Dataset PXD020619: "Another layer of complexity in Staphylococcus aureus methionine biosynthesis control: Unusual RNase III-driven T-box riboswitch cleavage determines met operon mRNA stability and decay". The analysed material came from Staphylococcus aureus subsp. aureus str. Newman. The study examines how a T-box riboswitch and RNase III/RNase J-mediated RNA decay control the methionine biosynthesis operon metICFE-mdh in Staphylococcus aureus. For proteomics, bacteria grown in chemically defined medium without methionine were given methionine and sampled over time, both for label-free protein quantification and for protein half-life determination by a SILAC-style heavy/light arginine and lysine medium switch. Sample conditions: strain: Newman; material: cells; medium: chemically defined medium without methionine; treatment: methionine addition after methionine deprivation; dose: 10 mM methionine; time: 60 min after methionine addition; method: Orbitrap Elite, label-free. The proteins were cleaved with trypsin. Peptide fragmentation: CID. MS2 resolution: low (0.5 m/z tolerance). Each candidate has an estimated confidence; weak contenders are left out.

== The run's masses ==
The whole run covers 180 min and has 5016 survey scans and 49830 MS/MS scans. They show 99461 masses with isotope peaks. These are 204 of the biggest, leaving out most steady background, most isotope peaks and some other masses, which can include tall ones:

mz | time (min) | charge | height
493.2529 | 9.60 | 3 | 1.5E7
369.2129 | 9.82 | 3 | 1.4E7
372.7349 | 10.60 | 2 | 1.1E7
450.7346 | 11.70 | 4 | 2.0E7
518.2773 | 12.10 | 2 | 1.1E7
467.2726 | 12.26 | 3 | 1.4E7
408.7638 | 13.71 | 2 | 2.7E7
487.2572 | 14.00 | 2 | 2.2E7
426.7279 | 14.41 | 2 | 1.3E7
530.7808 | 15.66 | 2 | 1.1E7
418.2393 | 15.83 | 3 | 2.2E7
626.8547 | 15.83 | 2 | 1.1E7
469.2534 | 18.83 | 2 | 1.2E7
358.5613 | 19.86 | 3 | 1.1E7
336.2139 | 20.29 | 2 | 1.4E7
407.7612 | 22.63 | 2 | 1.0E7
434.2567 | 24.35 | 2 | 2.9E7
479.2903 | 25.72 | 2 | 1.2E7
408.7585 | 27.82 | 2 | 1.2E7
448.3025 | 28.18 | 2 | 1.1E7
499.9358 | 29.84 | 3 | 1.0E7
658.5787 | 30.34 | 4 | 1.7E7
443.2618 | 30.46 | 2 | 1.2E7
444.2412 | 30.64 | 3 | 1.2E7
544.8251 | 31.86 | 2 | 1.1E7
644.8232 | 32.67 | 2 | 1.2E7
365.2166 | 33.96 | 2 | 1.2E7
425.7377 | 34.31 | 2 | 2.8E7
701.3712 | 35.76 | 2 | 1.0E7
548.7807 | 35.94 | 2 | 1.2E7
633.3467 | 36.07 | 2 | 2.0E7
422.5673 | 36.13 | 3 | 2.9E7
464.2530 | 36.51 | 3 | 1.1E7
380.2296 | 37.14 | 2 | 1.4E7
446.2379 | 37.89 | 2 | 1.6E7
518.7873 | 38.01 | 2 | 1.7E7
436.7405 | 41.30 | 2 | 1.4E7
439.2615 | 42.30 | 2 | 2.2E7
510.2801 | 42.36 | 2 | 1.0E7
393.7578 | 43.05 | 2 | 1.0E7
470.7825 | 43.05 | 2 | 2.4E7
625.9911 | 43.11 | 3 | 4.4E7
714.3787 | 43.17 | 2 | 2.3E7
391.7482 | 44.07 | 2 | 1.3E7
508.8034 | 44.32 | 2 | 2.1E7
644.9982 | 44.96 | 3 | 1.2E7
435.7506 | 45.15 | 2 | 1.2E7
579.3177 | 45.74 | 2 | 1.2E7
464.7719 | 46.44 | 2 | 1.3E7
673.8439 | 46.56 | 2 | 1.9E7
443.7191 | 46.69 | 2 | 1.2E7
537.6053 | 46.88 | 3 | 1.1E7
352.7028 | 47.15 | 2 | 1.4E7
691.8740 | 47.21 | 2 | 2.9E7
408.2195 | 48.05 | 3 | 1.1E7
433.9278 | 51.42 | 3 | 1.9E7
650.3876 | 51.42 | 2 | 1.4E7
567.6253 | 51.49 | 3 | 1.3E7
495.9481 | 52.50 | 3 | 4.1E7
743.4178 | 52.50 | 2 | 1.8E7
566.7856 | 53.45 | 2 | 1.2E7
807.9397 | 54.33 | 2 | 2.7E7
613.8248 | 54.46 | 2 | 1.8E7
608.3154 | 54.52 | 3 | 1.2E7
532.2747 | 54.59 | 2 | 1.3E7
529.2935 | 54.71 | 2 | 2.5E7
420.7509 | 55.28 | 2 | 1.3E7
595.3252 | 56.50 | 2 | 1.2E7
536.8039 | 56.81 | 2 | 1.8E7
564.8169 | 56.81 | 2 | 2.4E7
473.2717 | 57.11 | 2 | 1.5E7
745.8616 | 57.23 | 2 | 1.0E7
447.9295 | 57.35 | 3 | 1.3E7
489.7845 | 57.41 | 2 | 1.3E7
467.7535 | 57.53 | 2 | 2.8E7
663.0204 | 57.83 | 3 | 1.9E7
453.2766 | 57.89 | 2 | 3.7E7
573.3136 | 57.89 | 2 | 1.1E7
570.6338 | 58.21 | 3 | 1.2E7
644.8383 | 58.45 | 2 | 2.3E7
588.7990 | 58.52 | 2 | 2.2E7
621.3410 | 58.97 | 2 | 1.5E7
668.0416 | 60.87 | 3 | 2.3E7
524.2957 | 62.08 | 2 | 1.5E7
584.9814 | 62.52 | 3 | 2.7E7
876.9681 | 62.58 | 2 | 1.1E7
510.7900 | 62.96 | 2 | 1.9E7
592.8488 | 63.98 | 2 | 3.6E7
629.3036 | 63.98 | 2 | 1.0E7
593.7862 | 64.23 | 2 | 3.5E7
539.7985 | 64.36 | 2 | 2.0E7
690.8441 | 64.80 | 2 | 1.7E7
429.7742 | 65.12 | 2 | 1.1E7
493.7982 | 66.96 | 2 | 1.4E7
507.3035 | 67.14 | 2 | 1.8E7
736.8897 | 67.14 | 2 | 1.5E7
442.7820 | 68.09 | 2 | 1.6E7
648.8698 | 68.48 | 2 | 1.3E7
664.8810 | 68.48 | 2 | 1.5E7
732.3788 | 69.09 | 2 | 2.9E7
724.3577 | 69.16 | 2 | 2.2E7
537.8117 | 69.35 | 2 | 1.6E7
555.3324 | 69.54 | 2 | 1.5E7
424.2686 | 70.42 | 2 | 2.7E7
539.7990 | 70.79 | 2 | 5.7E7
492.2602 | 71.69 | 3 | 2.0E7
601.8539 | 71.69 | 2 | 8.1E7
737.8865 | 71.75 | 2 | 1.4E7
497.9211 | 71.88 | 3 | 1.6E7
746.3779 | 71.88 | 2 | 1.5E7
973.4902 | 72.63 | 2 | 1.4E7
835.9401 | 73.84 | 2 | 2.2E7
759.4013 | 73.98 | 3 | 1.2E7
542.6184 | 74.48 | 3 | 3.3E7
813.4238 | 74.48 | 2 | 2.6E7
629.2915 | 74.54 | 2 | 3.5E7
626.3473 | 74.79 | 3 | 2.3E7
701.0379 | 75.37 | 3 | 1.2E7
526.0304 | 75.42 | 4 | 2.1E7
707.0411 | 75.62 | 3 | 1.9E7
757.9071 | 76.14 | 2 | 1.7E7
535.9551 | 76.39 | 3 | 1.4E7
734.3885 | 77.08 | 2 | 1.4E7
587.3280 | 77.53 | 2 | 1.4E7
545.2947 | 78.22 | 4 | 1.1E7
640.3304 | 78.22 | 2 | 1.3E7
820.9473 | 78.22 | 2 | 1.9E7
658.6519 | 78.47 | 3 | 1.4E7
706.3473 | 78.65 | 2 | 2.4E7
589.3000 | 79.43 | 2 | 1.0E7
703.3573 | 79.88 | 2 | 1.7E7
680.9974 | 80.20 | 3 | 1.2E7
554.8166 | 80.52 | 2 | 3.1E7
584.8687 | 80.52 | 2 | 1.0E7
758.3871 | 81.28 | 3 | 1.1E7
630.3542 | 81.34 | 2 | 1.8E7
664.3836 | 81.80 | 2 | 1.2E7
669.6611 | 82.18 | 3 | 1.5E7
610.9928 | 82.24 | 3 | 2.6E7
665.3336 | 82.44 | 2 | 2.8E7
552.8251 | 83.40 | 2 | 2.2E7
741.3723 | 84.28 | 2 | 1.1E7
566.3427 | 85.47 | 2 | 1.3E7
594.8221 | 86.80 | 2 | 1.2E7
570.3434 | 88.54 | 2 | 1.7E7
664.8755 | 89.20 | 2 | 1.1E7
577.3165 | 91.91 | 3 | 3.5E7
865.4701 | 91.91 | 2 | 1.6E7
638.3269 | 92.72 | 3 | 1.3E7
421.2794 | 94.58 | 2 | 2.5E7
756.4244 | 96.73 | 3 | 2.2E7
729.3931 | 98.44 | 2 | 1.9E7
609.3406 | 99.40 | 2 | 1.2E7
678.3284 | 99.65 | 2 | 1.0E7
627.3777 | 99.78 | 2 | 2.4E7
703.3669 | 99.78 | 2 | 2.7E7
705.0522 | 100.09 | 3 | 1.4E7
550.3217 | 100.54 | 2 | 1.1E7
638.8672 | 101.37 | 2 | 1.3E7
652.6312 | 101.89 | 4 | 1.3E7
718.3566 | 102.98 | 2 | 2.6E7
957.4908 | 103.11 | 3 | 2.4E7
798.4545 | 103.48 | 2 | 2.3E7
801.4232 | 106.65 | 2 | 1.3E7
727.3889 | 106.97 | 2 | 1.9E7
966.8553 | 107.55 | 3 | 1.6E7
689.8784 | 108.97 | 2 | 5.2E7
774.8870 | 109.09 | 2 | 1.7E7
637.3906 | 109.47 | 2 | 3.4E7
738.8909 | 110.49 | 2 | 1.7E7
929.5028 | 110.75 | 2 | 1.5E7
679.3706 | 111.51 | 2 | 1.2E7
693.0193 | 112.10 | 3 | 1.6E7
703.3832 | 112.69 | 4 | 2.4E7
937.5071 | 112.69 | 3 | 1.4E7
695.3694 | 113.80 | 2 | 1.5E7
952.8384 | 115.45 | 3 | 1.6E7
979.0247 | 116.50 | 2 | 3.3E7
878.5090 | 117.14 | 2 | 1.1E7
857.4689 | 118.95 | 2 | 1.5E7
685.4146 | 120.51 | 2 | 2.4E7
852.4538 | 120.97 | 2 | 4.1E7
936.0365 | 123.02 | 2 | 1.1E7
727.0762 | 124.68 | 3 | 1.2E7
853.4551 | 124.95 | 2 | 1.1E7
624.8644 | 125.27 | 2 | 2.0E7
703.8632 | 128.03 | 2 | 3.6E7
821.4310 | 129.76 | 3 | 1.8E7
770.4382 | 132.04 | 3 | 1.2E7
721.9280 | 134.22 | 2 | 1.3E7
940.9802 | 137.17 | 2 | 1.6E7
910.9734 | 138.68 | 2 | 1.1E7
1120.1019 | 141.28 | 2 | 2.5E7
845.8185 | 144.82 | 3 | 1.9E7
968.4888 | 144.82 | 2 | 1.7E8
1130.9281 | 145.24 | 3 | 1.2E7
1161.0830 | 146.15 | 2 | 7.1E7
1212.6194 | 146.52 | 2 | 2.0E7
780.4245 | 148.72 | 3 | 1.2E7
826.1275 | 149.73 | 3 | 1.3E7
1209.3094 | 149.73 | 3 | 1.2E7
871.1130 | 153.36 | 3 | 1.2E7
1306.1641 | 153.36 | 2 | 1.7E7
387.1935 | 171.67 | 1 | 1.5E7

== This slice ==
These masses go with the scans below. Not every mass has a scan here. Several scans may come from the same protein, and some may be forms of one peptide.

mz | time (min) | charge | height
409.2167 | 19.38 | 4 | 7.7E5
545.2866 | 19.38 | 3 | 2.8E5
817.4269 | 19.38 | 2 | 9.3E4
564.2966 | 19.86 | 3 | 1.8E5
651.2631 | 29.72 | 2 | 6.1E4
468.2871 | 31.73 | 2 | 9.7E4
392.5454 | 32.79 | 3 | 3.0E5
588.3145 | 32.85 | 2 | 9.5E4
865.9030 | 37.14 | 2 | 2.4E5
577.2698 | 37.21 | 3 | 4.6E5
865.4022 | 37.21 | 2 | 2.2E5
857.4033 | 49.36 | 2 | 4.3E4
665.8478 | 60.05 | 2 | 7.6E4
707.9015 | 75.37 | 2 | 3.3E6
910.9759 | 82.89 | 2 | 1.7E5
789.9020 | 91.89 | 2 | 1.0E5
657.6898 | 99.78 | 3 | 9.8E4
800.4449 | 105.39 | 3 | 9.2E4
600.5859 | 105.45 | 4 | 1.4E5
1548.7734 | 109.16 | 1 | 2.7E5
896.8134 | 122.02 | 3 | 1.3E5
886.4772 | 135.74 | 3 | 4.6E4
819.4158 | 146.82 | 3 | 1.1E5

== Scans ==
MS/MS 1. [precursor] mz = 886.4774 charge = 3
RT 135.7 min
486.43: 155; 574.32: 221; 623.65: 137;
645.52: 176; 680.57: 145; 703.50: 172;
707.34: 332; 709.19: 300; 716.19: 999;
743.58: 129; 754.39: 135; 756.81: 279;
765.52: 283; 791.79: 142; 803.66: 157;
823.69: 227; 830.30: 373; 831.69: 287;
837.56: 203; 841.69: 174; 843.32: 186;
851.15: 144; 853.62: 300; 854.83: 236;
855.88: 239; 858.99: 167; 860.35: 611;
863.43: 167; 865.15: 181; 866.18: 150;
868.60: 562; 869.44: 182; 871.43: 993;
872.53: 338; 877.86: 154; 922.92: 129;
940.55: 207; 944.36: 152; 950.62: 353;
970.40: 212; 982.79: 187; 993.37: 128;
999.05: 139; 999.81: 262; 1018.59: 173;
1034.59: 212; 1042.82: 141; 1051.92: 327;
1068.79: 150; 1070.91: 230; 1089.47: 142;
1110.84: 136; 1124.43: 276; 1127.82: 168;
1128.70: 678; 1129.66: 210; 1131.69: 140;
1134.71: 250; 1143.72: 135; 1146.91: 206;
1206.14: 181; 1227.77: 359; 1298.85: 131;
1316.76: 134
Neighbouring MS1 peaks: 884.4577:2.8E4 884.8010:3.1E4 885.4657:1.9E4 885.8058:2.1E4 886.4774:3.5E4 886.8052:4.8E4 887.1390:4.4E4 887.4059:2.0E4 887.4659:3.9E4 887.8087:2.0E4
Peak annotations:
574.32,y_4
623.65,b_12^2
645.52,y_5
680.57,b_13^2
709.19,b_7
716.19,b_14^2
765.52,b_15^2
830.30,b_16^2
837.56,b_8
871.43,y_7
872.53,y_7 iso1
950.62,b_9
1042.82,b_20^2
1089.47,y_19^2
1124.43,b_21^2
1128.70,y_9
1129.66,y_9 iso1
1227.77,y_10
1298.85,y_11
Peptide call: [Delta:H(2)C(2)]-LGLGNIDKLPVVNAVEQPEAYYTK, low
Protein: Phosphopentomutase (deoB, A6QDC3), if the peptide is right

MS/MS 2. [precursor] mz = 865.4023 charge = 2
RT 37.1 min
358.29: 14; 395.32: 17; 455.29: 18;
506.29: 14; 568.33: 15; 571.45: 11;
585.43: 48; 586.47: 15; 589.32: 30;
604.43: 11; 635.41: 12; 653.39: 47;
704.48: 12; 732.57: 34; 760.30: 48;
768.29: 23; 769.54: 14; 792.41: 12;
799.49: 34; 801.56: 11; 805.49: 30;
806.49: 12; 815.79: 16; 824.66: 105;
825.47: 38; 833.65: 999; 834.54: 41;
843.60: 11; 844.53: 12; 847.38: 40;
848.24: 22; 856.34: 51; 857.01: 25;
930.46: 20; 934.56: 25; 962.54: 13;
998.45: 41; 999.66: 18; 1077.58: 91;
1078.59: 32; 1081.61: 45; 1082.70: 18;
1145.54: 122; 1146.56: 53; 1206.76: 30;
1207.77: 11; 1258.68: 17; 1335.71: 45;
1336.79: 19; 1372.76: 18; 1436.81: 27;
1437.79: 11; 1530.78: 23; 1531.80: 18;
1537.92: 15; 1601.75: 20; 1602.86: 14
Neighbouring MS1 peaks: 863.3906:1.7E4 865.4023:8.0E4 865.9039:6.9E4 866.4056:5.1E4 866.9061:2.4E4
Peak annotations:
395.32,y_3
585.43,b_6
586.47,b_6 iso1
653.39,y_5
732.57,b_7
768.29,y_6
934.56,a_9
998.45,y_8
1077.58,b_10
1078.59,b_10 iso1
1145.54,y_9
1146.56,y_9 iso1
1206.76,b_11
1207.77,b_11 iso1
1335.71,b_12
1336.79,b_12 iso1
1436.81,b_13
1437.79,b_13 iso1
1530.78,y_13
1531.80,y_13 iso1
Peptide call: KASANIFETDEETM[Oxidation]K, high
Protein: Hit-family protein involved in cell-cycle regulation (NWMN_1729, A0A0H3K8Y9)

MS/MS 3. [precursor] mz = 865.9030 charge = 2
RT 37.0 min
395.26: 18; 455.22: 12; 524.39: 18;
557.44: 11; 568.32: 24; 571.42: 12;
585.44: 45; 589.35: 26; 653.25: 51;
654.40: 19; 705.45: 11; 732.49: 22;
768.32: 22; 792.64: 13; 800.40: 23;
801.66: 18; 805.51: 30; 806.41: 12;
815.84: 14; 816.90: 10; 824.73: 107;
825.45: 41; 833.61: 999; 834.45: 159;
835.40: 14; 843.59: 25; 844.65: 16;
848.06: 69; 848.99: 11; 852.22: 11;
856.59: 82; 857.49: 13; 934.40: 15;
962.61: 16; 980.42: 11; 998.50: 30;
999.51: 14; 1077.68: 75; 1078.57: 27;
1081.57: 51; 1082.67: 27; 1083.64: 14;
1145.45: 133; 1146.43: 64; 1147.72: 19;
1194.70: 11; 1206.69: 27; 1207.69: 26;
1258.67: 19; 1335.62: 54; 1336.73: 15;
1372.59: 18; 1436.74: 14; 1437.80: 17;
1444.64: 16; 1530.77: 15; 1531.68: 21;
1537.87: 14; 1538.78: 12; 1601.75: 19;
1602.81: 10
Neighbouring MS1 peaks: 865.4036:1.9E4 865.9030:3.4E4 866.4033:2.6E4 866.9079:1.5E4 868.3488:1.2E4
Peak annotations:
568.32,b_6-17
585.44,b_6
653.25,y_5
654.40,y_5 iso1
732.49,b_7
768.32,y_6
833.61,a_8
843.59,b_8-18
844.65,b_8-18 iso1
856.59,parent-18^2
998.50,y_8
999.51,y_8 iso1
1077.68,b_10
1078.57,b_10 iso1
1145.45,y_9
1146.43,y_9 iso1
1206.69,b_11
1207.69,b_11 iso1
1335.62,b_12
1336.73,b_12 iso1
Peptide call: KASANIFETDEETM[Oxidation]K via the M+1 peak, high
Protein: Hit-family protein involved in cell-cycle regulation (NWMN_1729, A0A0H3K8Y9)

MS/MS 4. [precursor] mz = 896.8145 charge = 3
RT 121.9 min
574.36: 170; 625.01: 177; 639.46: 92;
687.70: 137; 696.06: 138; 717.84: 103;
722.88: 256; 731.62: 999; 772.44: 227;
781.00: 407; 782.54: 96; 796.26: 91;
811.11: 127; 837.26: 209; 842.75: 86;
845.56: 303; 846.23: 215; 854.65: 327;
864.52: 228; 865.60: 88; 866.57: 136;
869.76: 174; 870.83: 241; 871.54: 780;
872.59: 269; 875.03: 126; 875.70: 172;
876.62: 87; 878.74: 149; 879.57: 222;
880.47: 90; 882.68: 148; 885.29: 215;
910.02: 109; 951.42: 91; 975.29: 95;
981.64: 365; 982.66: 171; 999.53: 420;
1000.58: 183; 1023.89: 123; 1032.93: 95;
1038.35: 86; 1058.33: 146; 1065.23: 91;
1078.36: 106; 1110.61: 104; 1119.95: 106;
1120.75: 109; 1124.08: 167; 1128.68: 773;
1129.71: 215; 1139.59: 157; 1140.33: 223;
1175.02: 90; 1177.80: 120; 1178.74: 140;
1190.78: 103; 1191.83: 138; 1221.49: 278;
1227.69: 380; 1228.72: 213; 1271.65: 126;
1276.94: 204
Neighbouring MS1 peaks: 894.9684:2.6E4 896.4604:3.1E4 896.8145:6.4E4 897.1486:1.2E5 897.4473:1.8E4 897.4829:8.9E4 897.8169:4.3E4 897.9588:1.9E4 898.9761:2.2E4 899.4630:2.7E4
Peak annotations:
574.36,y_4
696.06,b_13^2
731.62,b_14^2
781.00,b_15^2
845.56,b_16^2
854.65,y_15^2
871.54,y_7
872.59,y_7 iso1
975.29,y_17^2
981.64,b_9
982.66,b_9 iso1
999.53,y_8
1000.58,y_8 iso1
1058.33,b_20^2
1110.61,y_9-18
1128.68,y_9
1129.71,y_9 iso1
1177.80,b_11
1221.49,b_22^2
1227.69,y_10
1228.72,y_10 iso1
1271.65,b_23^2
1276.94,b_12
Peptide call: [Carbamidomethyl]-LGLGNIDKLPVVNAVEQPEAYYTK, low
Protein: Phosphopentomutase (deoB, A6QDC3), if the peptide is right

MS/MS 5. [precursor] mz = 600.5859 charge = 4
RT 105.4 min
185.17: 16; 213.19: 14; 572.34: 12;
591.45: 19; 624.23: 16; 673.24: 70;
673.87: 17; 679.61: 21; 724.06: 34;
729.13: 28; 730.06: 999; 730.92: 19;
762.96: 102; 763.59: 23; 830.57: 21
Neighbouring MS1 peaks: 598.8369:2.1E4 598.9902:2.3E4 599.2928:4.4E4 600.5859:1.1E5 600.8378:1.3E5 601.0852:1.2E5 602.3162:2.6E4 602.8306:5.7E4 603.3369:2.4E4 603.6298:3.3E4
Peak annotations:
213.19,b_2
673.24,y_18^3
729.13,b_13^2
730.06,y_20^3
762.96,y_21^3
830.57,y_8
Peptide call: IVGLFITHGHEDHIGGVPFLLK, fairly high
Protein: Ribonuclease J 1 (rnj1, Q99V09)

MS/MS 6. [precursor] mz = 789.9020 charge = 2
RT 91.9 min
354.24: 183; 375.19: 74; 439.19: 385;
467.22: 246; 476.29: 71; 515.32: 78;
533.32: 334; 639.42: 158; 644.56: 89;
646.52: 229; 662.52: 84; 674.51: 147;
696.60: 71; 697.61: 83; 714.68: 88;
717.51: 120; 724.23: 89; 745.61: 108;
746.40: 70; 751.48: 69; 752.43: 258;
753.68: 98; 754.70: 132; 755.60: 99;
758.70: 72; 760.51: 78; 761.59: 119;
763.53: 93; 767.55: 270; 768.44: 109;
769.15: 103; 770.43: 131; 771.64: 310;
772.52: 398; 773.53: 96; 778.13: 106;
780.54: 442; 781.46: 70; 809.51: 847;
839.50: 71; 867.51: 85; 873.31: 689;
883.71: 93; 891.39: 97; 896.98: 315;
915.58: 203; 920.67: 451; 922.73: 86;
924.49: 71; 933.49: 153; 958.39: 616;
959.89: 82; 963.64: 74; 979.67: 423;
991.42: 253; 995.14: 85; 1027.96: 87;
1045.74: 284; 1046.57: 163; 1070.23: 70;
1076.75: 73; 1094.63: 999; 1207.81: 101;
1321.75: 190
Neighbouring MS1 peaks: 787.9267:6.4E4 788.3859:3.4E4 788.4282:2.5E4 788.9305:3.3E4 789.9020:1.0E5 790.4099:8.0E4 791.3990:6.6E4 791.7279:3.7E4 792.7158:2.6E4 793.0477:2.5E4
Peak annotations:
354.24,b_3-18
375.19,y_3
467.22,b_4-18
476.29,y_4
515.32,y_5-18
533.32,y_5
639.42,b_6-18
646.52,y_6
752.43,b_7-18
770.43,b_7
780.54,parent-18^2
809.51,y_7
933.49,b_8
979.67,y_9
1076.75,y_10-18
1094.63,y_10
1207.81,y_11
1321.75,y_12
Peptide call: EQNIDGIYLGTIDK, high
Protein: Acetyltransferase, GNAT family protein (NWMN_2468, A0A0H3KIZ5)

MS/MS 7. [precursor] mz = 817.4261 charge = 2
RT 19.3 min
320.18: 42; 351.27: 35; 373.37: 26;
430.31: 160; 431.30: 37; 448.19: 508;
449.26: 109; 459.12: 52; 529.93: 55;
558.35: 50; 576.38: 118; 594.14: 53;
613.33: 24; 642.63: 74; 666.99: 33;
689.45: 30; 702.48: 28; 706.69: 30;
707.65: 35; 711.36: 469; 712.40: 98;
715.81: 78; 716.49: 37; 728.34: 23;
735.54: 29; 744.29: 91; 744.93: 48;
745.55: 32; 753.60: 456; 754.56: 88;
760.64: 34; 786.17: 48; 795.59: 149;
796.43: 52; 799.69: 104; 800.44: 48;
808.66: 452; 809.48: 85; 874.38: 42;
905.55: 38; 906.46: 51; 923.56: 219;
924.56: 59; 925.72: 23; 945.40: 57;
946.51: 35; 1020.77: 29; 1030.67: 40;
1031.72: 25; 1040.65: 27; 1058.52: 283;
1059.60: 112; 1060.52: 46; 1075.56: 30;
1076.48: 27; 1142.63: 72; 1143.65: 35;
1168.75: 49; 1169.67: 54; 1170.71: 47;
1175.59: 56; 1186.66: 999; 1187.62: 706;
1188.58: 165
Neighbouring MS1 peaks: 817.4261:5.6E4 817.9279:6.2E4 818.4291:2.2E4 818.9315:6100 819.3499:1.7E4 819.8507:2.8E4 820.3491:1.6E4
Peak annotations:
351.27,y_3
430.31,y_4-18
448.19,y_4
449.26,y_4 iso1
558.35,y_5-18
576.38,y_5
689.45,y_6
711.36,b_6
712.40,b_6 iso1
744.29,b_13^2
760.64,y_7
808.66,parent-18^2
874.38,b_7
905.55,y_8-18
906.46,y_8-17
923.56,y_8
924.56,y_8 iso1
945.40,b_8
946.51,b_8 iso1
1058.52,b_9
1059.60,b_9 iso1
1169.67,b_10-17
1170.71,b_10-17 iso1
1175.59,y_10
1186.66,b_10
1187.62,b_10 iso1
Peptide call: TSNRHDYALKPFGK, high
Protein: Phosphopentomutase (deoB, A6QDC3)

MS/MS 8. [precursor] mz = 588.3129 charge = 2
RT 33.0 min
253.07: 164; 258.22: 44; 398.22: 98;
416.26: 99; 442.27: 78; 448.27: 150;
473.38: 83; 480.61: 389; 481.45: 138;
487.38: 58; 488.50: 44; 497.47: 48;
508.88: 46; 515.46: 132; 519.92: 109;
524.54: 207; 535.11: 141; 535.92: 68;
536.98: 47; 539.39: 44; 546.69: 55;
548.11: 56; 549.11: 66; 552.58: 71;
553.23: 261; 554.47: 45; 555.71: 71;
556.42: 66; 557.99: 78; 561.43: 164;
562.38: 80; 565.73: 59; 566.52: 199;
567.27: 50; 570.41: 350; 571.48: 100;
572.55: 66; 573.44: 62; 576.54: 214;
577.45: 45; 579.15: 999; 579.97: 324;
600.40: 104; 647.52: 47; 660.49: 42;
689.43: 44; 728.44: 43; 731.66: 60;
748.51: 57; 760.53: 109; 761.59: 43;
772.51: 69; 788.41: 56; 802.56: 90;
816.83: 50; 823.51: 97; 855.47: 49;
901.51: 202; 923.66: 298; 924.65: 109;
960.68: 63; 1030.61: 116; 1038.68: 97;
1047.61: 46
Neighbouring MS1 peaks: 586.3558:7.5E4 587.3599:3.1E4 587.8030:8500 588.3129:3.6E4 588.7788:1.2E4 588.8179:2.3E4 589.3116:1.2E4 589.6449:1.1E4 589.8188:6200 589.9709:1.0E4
Against scan 7, this peptide measures about 458.23 Da lighter. The peaks in common include that scan's y_4, y_5, y_6, y_7 and y_8. Moved by the same mass: scan 7's b_6 to 253.07 (b_2 here), b_7 to 416.26 (b_3 here), b_8 to 487.38 (b_4 here), b_9 to 600.40 (b_5 here), b_10 to 728.44 (b_6 here).
Peak annotations:
253.07,b_2
398.22,b_3-18
416.26,b_3
448.27,y_4
487.38,b_4
515.46,b_9^2
519.92,y_9^2
576.54,y_5
577.45,y_5 iso1
579.15,parent-18^2
600.40,b_5
689.43,y_6
728.44,b_6
760.53,y_7
761.59,y_7 iso1
923.66,y_8
924.65,y_8 iso1
1038.68,y_9
Peptide call: HDYALKPFGK, high
Protein: Phosphopentomutase (deoB, A6QDC3)

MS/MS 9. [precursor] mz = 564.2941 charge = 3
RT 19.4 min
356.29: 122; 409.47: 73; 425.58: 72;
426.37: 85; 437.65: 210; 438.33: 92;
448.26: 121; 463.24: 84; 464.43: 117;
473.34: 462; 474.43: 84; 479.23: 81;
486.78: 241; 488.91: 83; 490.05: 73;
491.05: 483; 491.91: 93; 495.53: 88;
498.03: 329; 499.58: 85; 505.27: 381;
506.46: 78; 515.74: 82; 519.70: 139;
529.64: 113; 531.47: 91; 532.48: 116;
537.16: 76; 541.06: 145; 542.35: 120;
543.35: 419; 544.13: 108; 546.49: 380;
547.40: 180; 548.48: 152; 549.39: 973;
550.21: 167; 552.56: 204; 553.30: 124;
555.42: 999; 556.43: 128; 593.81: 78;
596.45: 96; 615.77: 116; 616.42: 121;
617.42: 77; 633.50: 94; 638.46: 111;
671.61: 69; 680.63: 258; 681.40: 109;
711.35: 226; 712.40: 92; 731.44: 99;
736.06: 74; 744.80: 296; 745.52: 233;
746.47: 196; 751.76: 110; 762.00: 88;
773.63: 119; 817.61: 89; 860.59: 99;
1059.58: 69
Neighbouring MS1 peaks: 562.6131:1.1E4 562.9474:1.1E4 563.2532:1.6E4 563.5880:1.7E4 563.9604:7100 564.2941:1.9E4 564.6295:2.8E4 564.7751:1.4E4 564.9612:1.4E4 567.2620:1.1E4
Peak annotations:
356.29,b_6^2
409.47,y_7^2
437.65,b_7^2
473.34,b_8^2
491.05,y_8^2
505.27,y_4
506.46,y_4 iso1
593.81,b_10^2
596.45,b_5
633.50,y_5 or b_11-18^2
711.35,b_6
712.40,b_6 iso1
817.61,y_7
Peptide call: TSNRHDYALKPFGK[Carbamidomethyl], very low; else TSNRHDYALK[Carbamidomethyl]PFGK, very low
The site of the modification is ambiguous.
Protein: Phosphopentomutase (deoB, A6QDC3), if the peptide is right

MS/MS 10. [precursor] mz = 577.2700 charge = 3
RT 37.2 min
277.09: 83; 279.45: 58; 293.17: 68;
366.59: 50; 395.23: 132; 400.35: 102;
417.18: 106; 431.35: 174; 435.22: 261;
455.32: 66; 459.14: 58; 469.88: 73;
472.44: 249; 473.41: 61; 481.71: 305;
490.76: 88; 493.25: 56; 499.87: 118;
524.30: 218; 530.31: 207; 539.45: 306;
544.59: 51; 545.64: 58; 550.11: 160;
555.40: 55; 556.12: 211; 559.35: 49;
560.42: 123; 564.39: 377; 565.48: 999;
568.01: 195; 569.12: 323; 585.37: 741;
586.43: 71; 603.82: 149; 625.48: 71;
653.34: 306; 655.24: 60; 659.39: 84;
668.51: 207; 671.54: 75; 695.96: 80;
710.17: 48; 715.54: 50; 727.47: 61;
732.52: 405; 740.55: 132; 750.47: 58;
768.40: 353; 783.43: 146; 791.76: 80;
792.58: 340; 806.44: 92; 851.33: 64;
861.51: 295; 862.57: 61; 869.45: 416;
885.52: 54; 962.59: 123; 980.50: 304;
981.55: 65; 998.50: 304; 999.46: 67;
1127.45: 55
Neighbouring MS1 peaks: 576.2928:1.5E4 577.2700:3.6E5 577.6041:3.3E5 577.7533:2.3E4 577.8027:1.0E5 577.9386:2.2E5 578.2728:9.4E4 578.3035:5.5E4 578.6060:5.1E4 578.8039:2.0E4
Same neutral mass as scan 2, in a different charge state and at about the same time. Shared peaks include that scan's b_6, b_7, y_3, y_5, y_6 and y_8.
Peak annotations:
293.17,b_6^2
395.23,y_3
431.35,b_8^2
435.22,y_7^2
455.32,b_5-17
472.44,b_5
473.41,b_5 iso1
481.71,b_9^2
490.76,y_8-18^2
499.87,y_8^2
524.30,y_4
530.31,b_10-18^2
539.45,b_10^2
585.37,b_6
586.43,b_6 iso1
603.82,b_11^2
653.34,y_5
659.39,b_12-18^2
668.51,b_12^2
732.52,b_7
750.47,y_6-18
768.40,y_6
783.43,b_14-18^2
792.58,b_14^2
861.51,b_8
862.57,b_8 iso1
869.45,y_7
962.59,b_9
998.50,y_8
999.46,y_8 iso1
Peptide call: KASANIFETDEETM[Oxidation]K, high
Protein: Hit-family protein involved in cell-cycle regulation (NWMN_1729, A0A0H3K8Y9)

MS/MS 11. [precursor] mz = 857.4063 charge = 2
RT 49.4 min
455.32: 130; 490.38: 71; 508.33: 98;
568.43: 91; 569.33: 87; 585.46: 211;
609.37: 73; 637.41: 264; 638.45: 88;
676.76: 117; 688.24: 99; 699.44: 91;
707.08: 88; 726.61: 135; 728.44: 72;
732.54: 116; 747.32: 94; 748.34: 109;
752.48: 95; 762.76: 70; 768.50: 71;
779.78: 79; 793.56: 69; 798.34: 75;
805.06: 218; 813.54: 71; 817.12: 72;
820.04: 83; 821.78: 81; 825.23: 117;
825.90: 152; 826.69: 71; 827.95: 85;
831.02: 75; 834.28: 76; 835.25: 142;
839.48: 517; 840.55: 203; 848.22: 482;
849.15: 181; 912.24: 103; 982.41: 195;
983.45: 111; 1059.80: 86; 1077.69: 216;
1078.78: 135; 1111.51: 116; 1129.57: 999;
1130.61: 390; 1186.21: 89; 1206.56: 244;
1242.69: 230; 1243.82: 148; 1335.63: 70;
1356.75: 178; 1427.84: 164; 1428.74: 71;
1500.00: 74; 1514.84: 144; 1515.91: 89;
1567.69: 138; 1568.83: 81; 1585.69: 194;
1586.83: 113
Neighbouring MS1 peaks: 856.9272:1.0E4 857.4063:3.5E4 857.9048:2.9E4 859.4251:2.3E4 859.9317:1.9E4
Compared with scan 10, the neutral mass is about 15.99 Da lighter. Recurring here: scan 10's b_6 and b_7. Moved by the same mass: scan 10's y_4 to 508.33, y_5 to 637.41, y_6 to 752.48, y_8 to 982.41.
Peak annotations:
455.32,b_5-17
490.38,y_4-18
508.33,y_4
568.43,b_6-17
585.46,b_6
637.41,y_5
638.45,y_5 iso1
732.54,b_7
752.48,y_6
793.56,y_14^2
848.22,parent-18^2
982.41,y_8
983.45,y_8 iso1
1077.69,b_10
1078.78,b_10 iso1
1111.51,y_9-18
1129.57,y_9
1130.61,y_9 iso1
1206.56,b_11
1242.69,y_10
1243.82,y_10 iso1
1335.63,b_12
1356.75,y_11
1427.84,y_12
1428.74,y_12 iso1
1514.84,y_13
1515.91,y_13 iso1
1567.69,b_14
1568.83,b_14 iso1
1585.69,y_14
1586.83,y_14 iso1
Peptide call: KASANIFETDEETMK, high
Protein: Hit-family protein involved in cell-cycle regulation (NWMN_1729, A0A0H3K8Y9)

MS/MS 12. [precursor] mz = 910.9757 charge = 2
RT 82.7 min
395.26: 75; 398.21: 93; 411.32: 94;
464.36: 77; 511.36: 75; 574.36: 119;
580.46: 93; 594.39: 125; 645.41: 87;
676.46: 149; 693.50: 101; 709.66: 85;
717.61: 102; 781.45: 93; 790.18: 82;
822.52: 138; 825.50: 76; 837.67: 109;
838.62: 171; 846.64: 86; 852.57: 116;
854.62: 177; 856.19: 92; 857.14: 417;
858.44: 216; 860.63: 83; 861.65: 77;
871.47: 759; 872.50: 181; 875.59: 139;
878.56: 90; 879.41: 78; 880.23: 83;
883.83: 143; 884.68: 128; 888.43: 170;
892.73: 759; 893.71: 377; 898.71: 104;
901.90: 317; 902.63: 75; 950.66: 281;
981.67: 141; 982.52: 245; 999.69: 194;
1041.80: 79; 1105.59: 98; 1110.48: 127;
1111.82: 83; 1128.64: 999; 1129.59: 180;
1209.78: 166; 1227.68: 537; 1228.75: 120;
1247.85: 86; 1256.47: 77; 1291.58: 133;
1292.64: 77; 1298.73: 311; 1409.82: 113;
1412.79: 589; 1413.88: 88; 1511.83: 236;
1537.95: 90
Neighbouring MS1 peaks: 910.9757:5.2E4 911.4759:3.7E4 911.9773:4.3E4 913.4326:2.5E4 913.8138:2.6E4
Peak annotations:
411.32,y_3
574.36,y_4
594.39,b_6
645.41,y_5
676.46,b_7-17
693.50,b_7
822.52,b_8
871.47,y_7
872.50,y_7 iso1
901.90,parent-18^2
950.66,b_9
982.52,y_8-17
999.69,y_8
1128.64,y_9
1129.59,y_9 iso1
1227.68,y_10
1228.75,y_10 iso1
1247.85,b_12
1298.73,y_11
1412.79,y_12
1413.88,y_12 iso1
1511.83,y_13
Peptide call: LPVVNAVEQPEAYYTK, high
Protein: Phosphopentomutase (deoB, A6QDC3)

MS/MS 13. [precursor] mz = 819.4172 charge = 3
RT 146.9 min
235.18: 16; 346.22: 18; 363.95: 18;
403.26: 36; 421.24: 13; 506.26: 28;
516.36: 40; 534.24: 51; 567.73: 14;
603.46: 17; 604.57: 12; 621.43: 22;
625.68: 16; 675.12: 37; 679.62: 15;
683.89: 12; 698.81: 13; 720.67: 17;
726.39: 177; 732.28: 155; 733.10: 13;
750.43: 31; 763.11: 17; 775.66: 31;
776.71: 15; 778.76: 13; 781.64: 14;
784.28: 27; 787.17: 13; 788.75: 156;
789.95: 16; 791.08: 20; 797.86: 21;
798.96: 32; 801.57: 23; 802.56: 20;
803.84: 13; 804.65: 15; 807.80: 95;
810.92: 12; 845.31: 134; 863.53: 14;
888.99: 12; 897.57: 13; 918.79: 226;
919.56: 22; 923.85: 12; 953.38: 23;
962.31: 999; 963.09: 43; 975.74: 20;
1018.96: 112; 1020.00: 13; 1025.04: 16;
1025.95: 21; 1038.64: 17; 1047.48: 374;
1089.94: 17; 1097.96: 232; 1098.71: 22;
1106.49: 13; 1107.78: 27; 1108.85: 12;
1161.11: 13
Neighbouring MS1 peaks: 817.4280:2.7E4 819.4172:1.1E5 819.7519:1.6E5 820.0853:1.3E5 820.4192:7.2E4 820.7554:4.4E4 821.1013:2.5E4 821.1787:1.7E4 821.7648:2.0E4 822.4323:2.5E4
Peak annotations:
403.26,b_4-18
506.26,a_5
516.36,b_5-18
534.24,b_5
621.43,b_6
675.12,y_11^2
726.39,b_13-18^2 or y_19-18^3
732.28,y_19^3
750.43,b_7-18
788.75,y_13^2
801.57,y_6
845.31,y_14^2
918.79,y_15^2
962.31,y_16^2
1018.96,y_17^2
1047.48,y_18^2
1097.96,y_19^2
Peptide call: DFTGISFLNLVDFDALYGHRR, high
Protein: Phosphopentomutase (deoB, A6QDC3)

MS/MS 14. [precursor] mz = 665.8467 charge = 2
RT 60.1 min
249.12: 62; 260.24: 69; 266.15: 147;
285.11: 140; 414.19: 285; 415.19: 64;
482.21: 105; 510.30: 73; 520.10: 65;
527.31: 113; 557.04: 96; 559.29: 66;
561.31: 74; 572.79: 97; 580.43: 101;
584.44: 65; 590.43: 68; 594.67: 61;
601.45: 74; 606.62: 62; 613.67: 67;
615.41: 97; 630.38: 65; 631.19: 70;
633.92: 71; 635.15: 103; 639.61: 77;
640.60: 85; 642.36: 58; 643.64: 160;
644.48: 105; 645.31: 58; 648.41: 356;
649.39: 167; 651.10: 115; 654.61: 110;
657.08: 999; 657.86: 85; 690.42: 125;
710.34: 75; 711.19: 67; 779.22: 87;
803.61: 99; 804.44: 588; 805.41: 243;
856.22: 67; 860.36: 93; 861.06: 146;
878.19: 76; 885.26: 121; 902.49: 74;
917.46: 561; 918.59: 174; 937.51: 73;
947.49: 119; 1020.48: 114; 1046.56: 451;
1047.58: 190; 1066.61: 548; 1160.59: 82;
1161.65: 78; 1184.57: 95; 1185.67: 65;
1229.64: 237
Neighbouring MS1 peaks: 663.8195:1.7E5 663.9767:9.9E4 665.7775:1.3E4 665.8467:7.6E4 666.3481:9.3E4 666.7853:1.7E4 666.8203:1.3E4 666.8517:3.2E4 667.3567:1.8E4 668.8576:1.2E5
Peak annotations:
260.24,y_2
285.11,b_2
414.19,b_3
415.19,b_3 iso1
510.30,b_4-17
527.31,b_4
561.31,y_5
657.08,parent-18^2
690.42,y_6
804.44,y_7
805.41,y_7 iso1
885.26,b_7
917.46,y_8
918.59,y_8 iso1
1046.56,y_9
1047.58,y_9 iso1
1160.59,y_10
1184.57,b_10
1185.67,b_10 iso1
Peptide call: [Carbamidomethyl]-LNEINEDSVIK, medium
Protein: Ribonuclease J 1 (rnj1, Q99V09), if the peptide is right

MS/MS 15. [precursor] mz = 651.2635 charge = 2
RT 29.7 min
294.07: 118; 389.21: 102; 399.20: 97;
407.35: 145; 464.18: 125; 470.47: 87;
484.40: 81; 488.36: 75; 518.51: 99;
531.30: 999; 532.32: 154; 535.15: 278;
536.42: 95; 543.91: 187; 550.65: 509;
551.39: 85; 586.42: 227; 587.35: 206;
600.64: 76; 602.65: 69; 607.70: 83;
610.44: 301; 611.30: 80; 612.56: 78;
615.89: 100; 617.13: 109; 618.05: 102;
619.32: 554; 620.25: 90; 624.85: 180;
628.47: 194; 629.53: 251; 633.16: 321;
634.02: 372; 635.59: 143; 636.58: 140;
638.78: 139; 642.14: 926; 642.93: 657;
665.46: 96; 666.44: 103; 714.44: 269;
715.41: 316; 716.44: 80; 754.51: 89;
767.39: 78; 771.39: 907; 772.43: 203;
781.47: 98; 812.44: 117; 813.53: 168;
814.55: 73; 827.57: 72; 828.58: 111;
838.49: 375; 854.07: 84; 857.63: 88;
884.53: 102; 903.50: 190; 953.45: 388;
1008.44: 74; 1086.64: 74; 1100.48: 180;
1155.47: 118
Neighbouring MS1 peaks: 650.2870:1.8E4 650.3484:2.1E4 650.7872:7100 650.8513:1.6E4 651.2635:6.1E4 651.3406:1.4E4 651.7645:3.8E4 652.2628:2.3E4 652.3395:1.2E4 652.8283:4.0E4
Peak annotations:
294.07,y_2
389.21,y_3-18
407.35,y_3
464.18,b_4
535.15,y_4
550.65,y_9^2
642.14,parent-18^2
767.39,b_7
781.47,y_6
838.49,y_7
953.45,y_8
1008.44,b_9
1100.48,y_9
1155.47,b_10
Peptide call: SNM[Oxidation]DGMDQLM[Oxidation]K, high
Protein: Phosphopentomutase (deoB, A6QDC3)

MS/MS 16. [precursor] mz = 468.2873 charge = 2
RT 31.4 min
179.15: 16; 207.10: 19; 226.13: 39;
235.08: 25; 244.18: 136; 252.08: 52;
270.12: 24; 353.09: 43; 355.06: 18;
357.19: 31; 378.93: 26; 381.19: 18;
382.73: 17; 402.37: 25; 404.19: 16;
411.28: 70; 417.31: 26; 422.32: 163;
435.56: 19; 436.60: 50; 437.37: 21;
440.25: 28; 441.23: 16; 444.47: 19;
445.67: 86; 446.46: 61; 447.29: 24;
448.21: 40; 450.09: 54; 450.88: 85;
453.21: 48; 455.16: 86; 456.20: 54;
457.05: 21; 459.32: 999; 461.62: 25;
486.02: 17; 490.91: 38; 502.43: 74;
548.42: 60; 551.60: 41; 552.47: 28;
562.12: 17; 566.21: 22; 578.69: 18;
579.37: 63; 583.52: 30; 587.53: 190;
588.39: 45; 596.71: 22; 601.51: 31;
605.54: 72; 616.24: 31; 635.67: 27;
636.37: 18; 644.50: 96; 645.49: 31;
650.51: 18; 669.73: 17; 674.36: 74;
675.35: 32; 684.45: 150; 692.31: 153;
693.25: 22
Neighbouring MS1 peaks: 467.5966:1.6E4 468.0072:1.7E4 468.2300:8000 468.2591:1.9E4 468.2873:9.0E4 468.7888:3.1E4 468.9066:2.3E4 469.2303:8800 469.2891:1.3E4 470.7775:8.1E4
Peak annotations:
226.13,y_2-18
244.18,y_2
252.08,b_2
353.09,b_3
357.19,y_3
448.21,b_4-18
459.32,parent-18^2
579.37,b_5
674.36,b_6-18
675.35,b_6-18 iso1
684.45,y_6
692.31,b_6
693.25,b_6 iso1
Peptide call: [Carbamidomethyl]-GHTLLIPK, medium
Protein: Hit-family protein involved in cell-cycle regulation (NWMN_1729, A0A0H3K8Y9), if the peptide is right

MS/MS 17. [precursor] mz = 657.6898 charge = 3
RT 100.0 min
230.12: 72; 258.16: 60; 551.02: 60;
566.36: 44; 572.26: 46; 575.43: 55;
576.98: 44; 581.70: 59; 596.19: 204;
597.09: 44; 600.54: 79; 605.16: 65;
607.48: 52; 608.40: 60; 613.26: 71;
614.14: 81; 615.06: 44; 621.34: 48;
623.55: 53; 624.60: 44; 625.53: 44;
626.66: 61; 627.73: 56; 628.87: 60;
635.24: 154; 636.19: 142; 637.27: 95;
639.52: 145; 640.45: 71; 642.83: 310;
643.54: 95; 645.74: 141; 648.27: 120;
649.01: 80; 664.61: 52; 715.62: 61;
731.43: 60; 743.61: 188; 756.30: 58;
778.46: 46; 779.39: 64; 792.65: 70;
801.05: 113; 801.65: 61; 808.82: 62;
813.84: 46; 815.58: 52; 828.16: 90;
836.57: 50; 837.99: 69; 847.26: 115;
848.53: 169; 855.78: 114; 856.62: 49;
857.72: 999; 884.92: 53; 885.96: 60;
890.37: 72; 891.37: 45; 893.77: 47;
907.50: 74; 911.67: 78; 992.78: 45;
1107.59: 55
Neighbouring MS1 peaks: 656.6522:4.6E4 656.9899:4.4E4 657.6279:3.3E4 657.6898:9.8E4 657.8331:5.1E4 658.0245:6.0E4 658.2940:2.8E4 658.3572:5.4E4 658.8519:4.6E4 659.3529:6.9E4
Peak annotations:
230.12,a_2
258.16,b_2
600.54,y_6
628.87,b_11^2
743.61,y_14^2
801.05,y_15^2
828.16,b_15^2
848.53,y_16-18^2
857.72,y_16^2
1107.59,y_11
Peptide call: [Carbamidomethyl]-TVLDHLKDGGYDVIAIGK, low
Protein: Phosphopentomutase (deoB, A6QDC3), if the peptide is right

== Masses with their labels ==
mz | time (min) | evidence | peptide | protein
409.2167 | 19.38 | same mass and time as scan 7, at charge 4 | TSNRHDYALKPFGK | deoB
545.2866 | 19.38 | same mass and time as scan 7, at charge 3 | TSNRHDYALKPFGK | deoB
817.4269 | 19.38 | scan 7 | TSNRHDYALKPFGK | deoB
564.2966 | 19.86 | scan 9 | TSNRHDYALKPFGK[Carbamidomethyl] (only a guess) | deoB, if the peptide is right
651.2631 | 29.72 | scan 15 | SNM[Oxidation]DGMDQLM[Oxidation]K | deoB
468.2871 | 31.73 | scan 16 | [Carbamidomethyl]-GHTLLIPK (uncertain) | Hit-family protein involved in cell-cycle regulation (A0A0H3K8Y9), if the peptide is right
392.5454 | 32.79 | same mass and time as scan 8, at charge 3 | HDYALKPFGK | deoB
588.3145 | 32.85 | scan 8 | HDYALKPFGK | deoB
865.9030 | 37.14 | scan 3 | KASANIFETDEETM[Oxidation]K via the M+1 peak | Hit-family protein involved in cell-cycle regulation (A0A0H3K8Y9)
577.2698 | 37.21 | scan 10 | KASANIFETDEETM[Oxidation]K | Hit-family protein involved in cell-cycle regulation (A0A0H3K8Y9)
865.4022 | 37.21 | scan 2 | KASANIFETDEETM[Oxidation]K | Hit-family protein involved in cell-cycle regulation (A0A0H3K8Y9)
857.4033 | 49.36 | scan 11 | KASANIFETDEETMK | Hit-family protein involved in cell-cycle regulation (A0A0H3K8Y9)
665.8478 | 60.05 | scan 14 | [Carbamidomethyl]-LNEINEDSVIK (uncertain) | rnj1, if the peptide is right
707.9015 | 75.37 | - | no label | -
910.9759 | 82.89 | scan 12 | LPVVNAVEQPEAYYTK | deoB
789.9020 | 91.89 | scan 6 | EQNIDGIYLGTIDK | Acetyltransferase, GNAT family protein (A0A0H3KIZ5)
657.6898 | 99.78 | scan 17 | [Carbamidomethyl]-TVLDHLKDGGYDVIAIGK (uncertain) | deoB, if the peptide is right
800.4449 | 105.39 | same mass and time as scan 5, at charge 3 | IVGLFITHGHEDHIGGVPFLLK | rnj1
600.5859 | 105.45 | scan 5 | IVGLFITHGHEDHIGGVPFLLK | rnj1
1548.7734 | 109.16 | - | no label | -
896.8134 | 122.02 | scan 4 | [Carbamidomethyl]-LGLGNIDKLPVVNAVEQPEAYYTK (only a guess) | deoB, if the peptide is right
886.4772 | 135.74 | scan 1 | [Delta:H(2)C(2)]-LGLGNIDKLPVVNAVEQPEAYYTK (uncertain) | deoB, if the peptide is right
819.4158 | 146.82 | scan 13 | DFTGISFLNLVDFDALYGHRR | deoB

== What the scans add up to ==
- Scans 7, 8, 12, 13 and 15: 5 peptides of Phosphopentomutase (deoB, A6QDC3). These scans cover residues 60-75, 209-222, 258-268 and 273-293 of its 392 residues. Scans 1, 4, 9 and 17 may belong here too.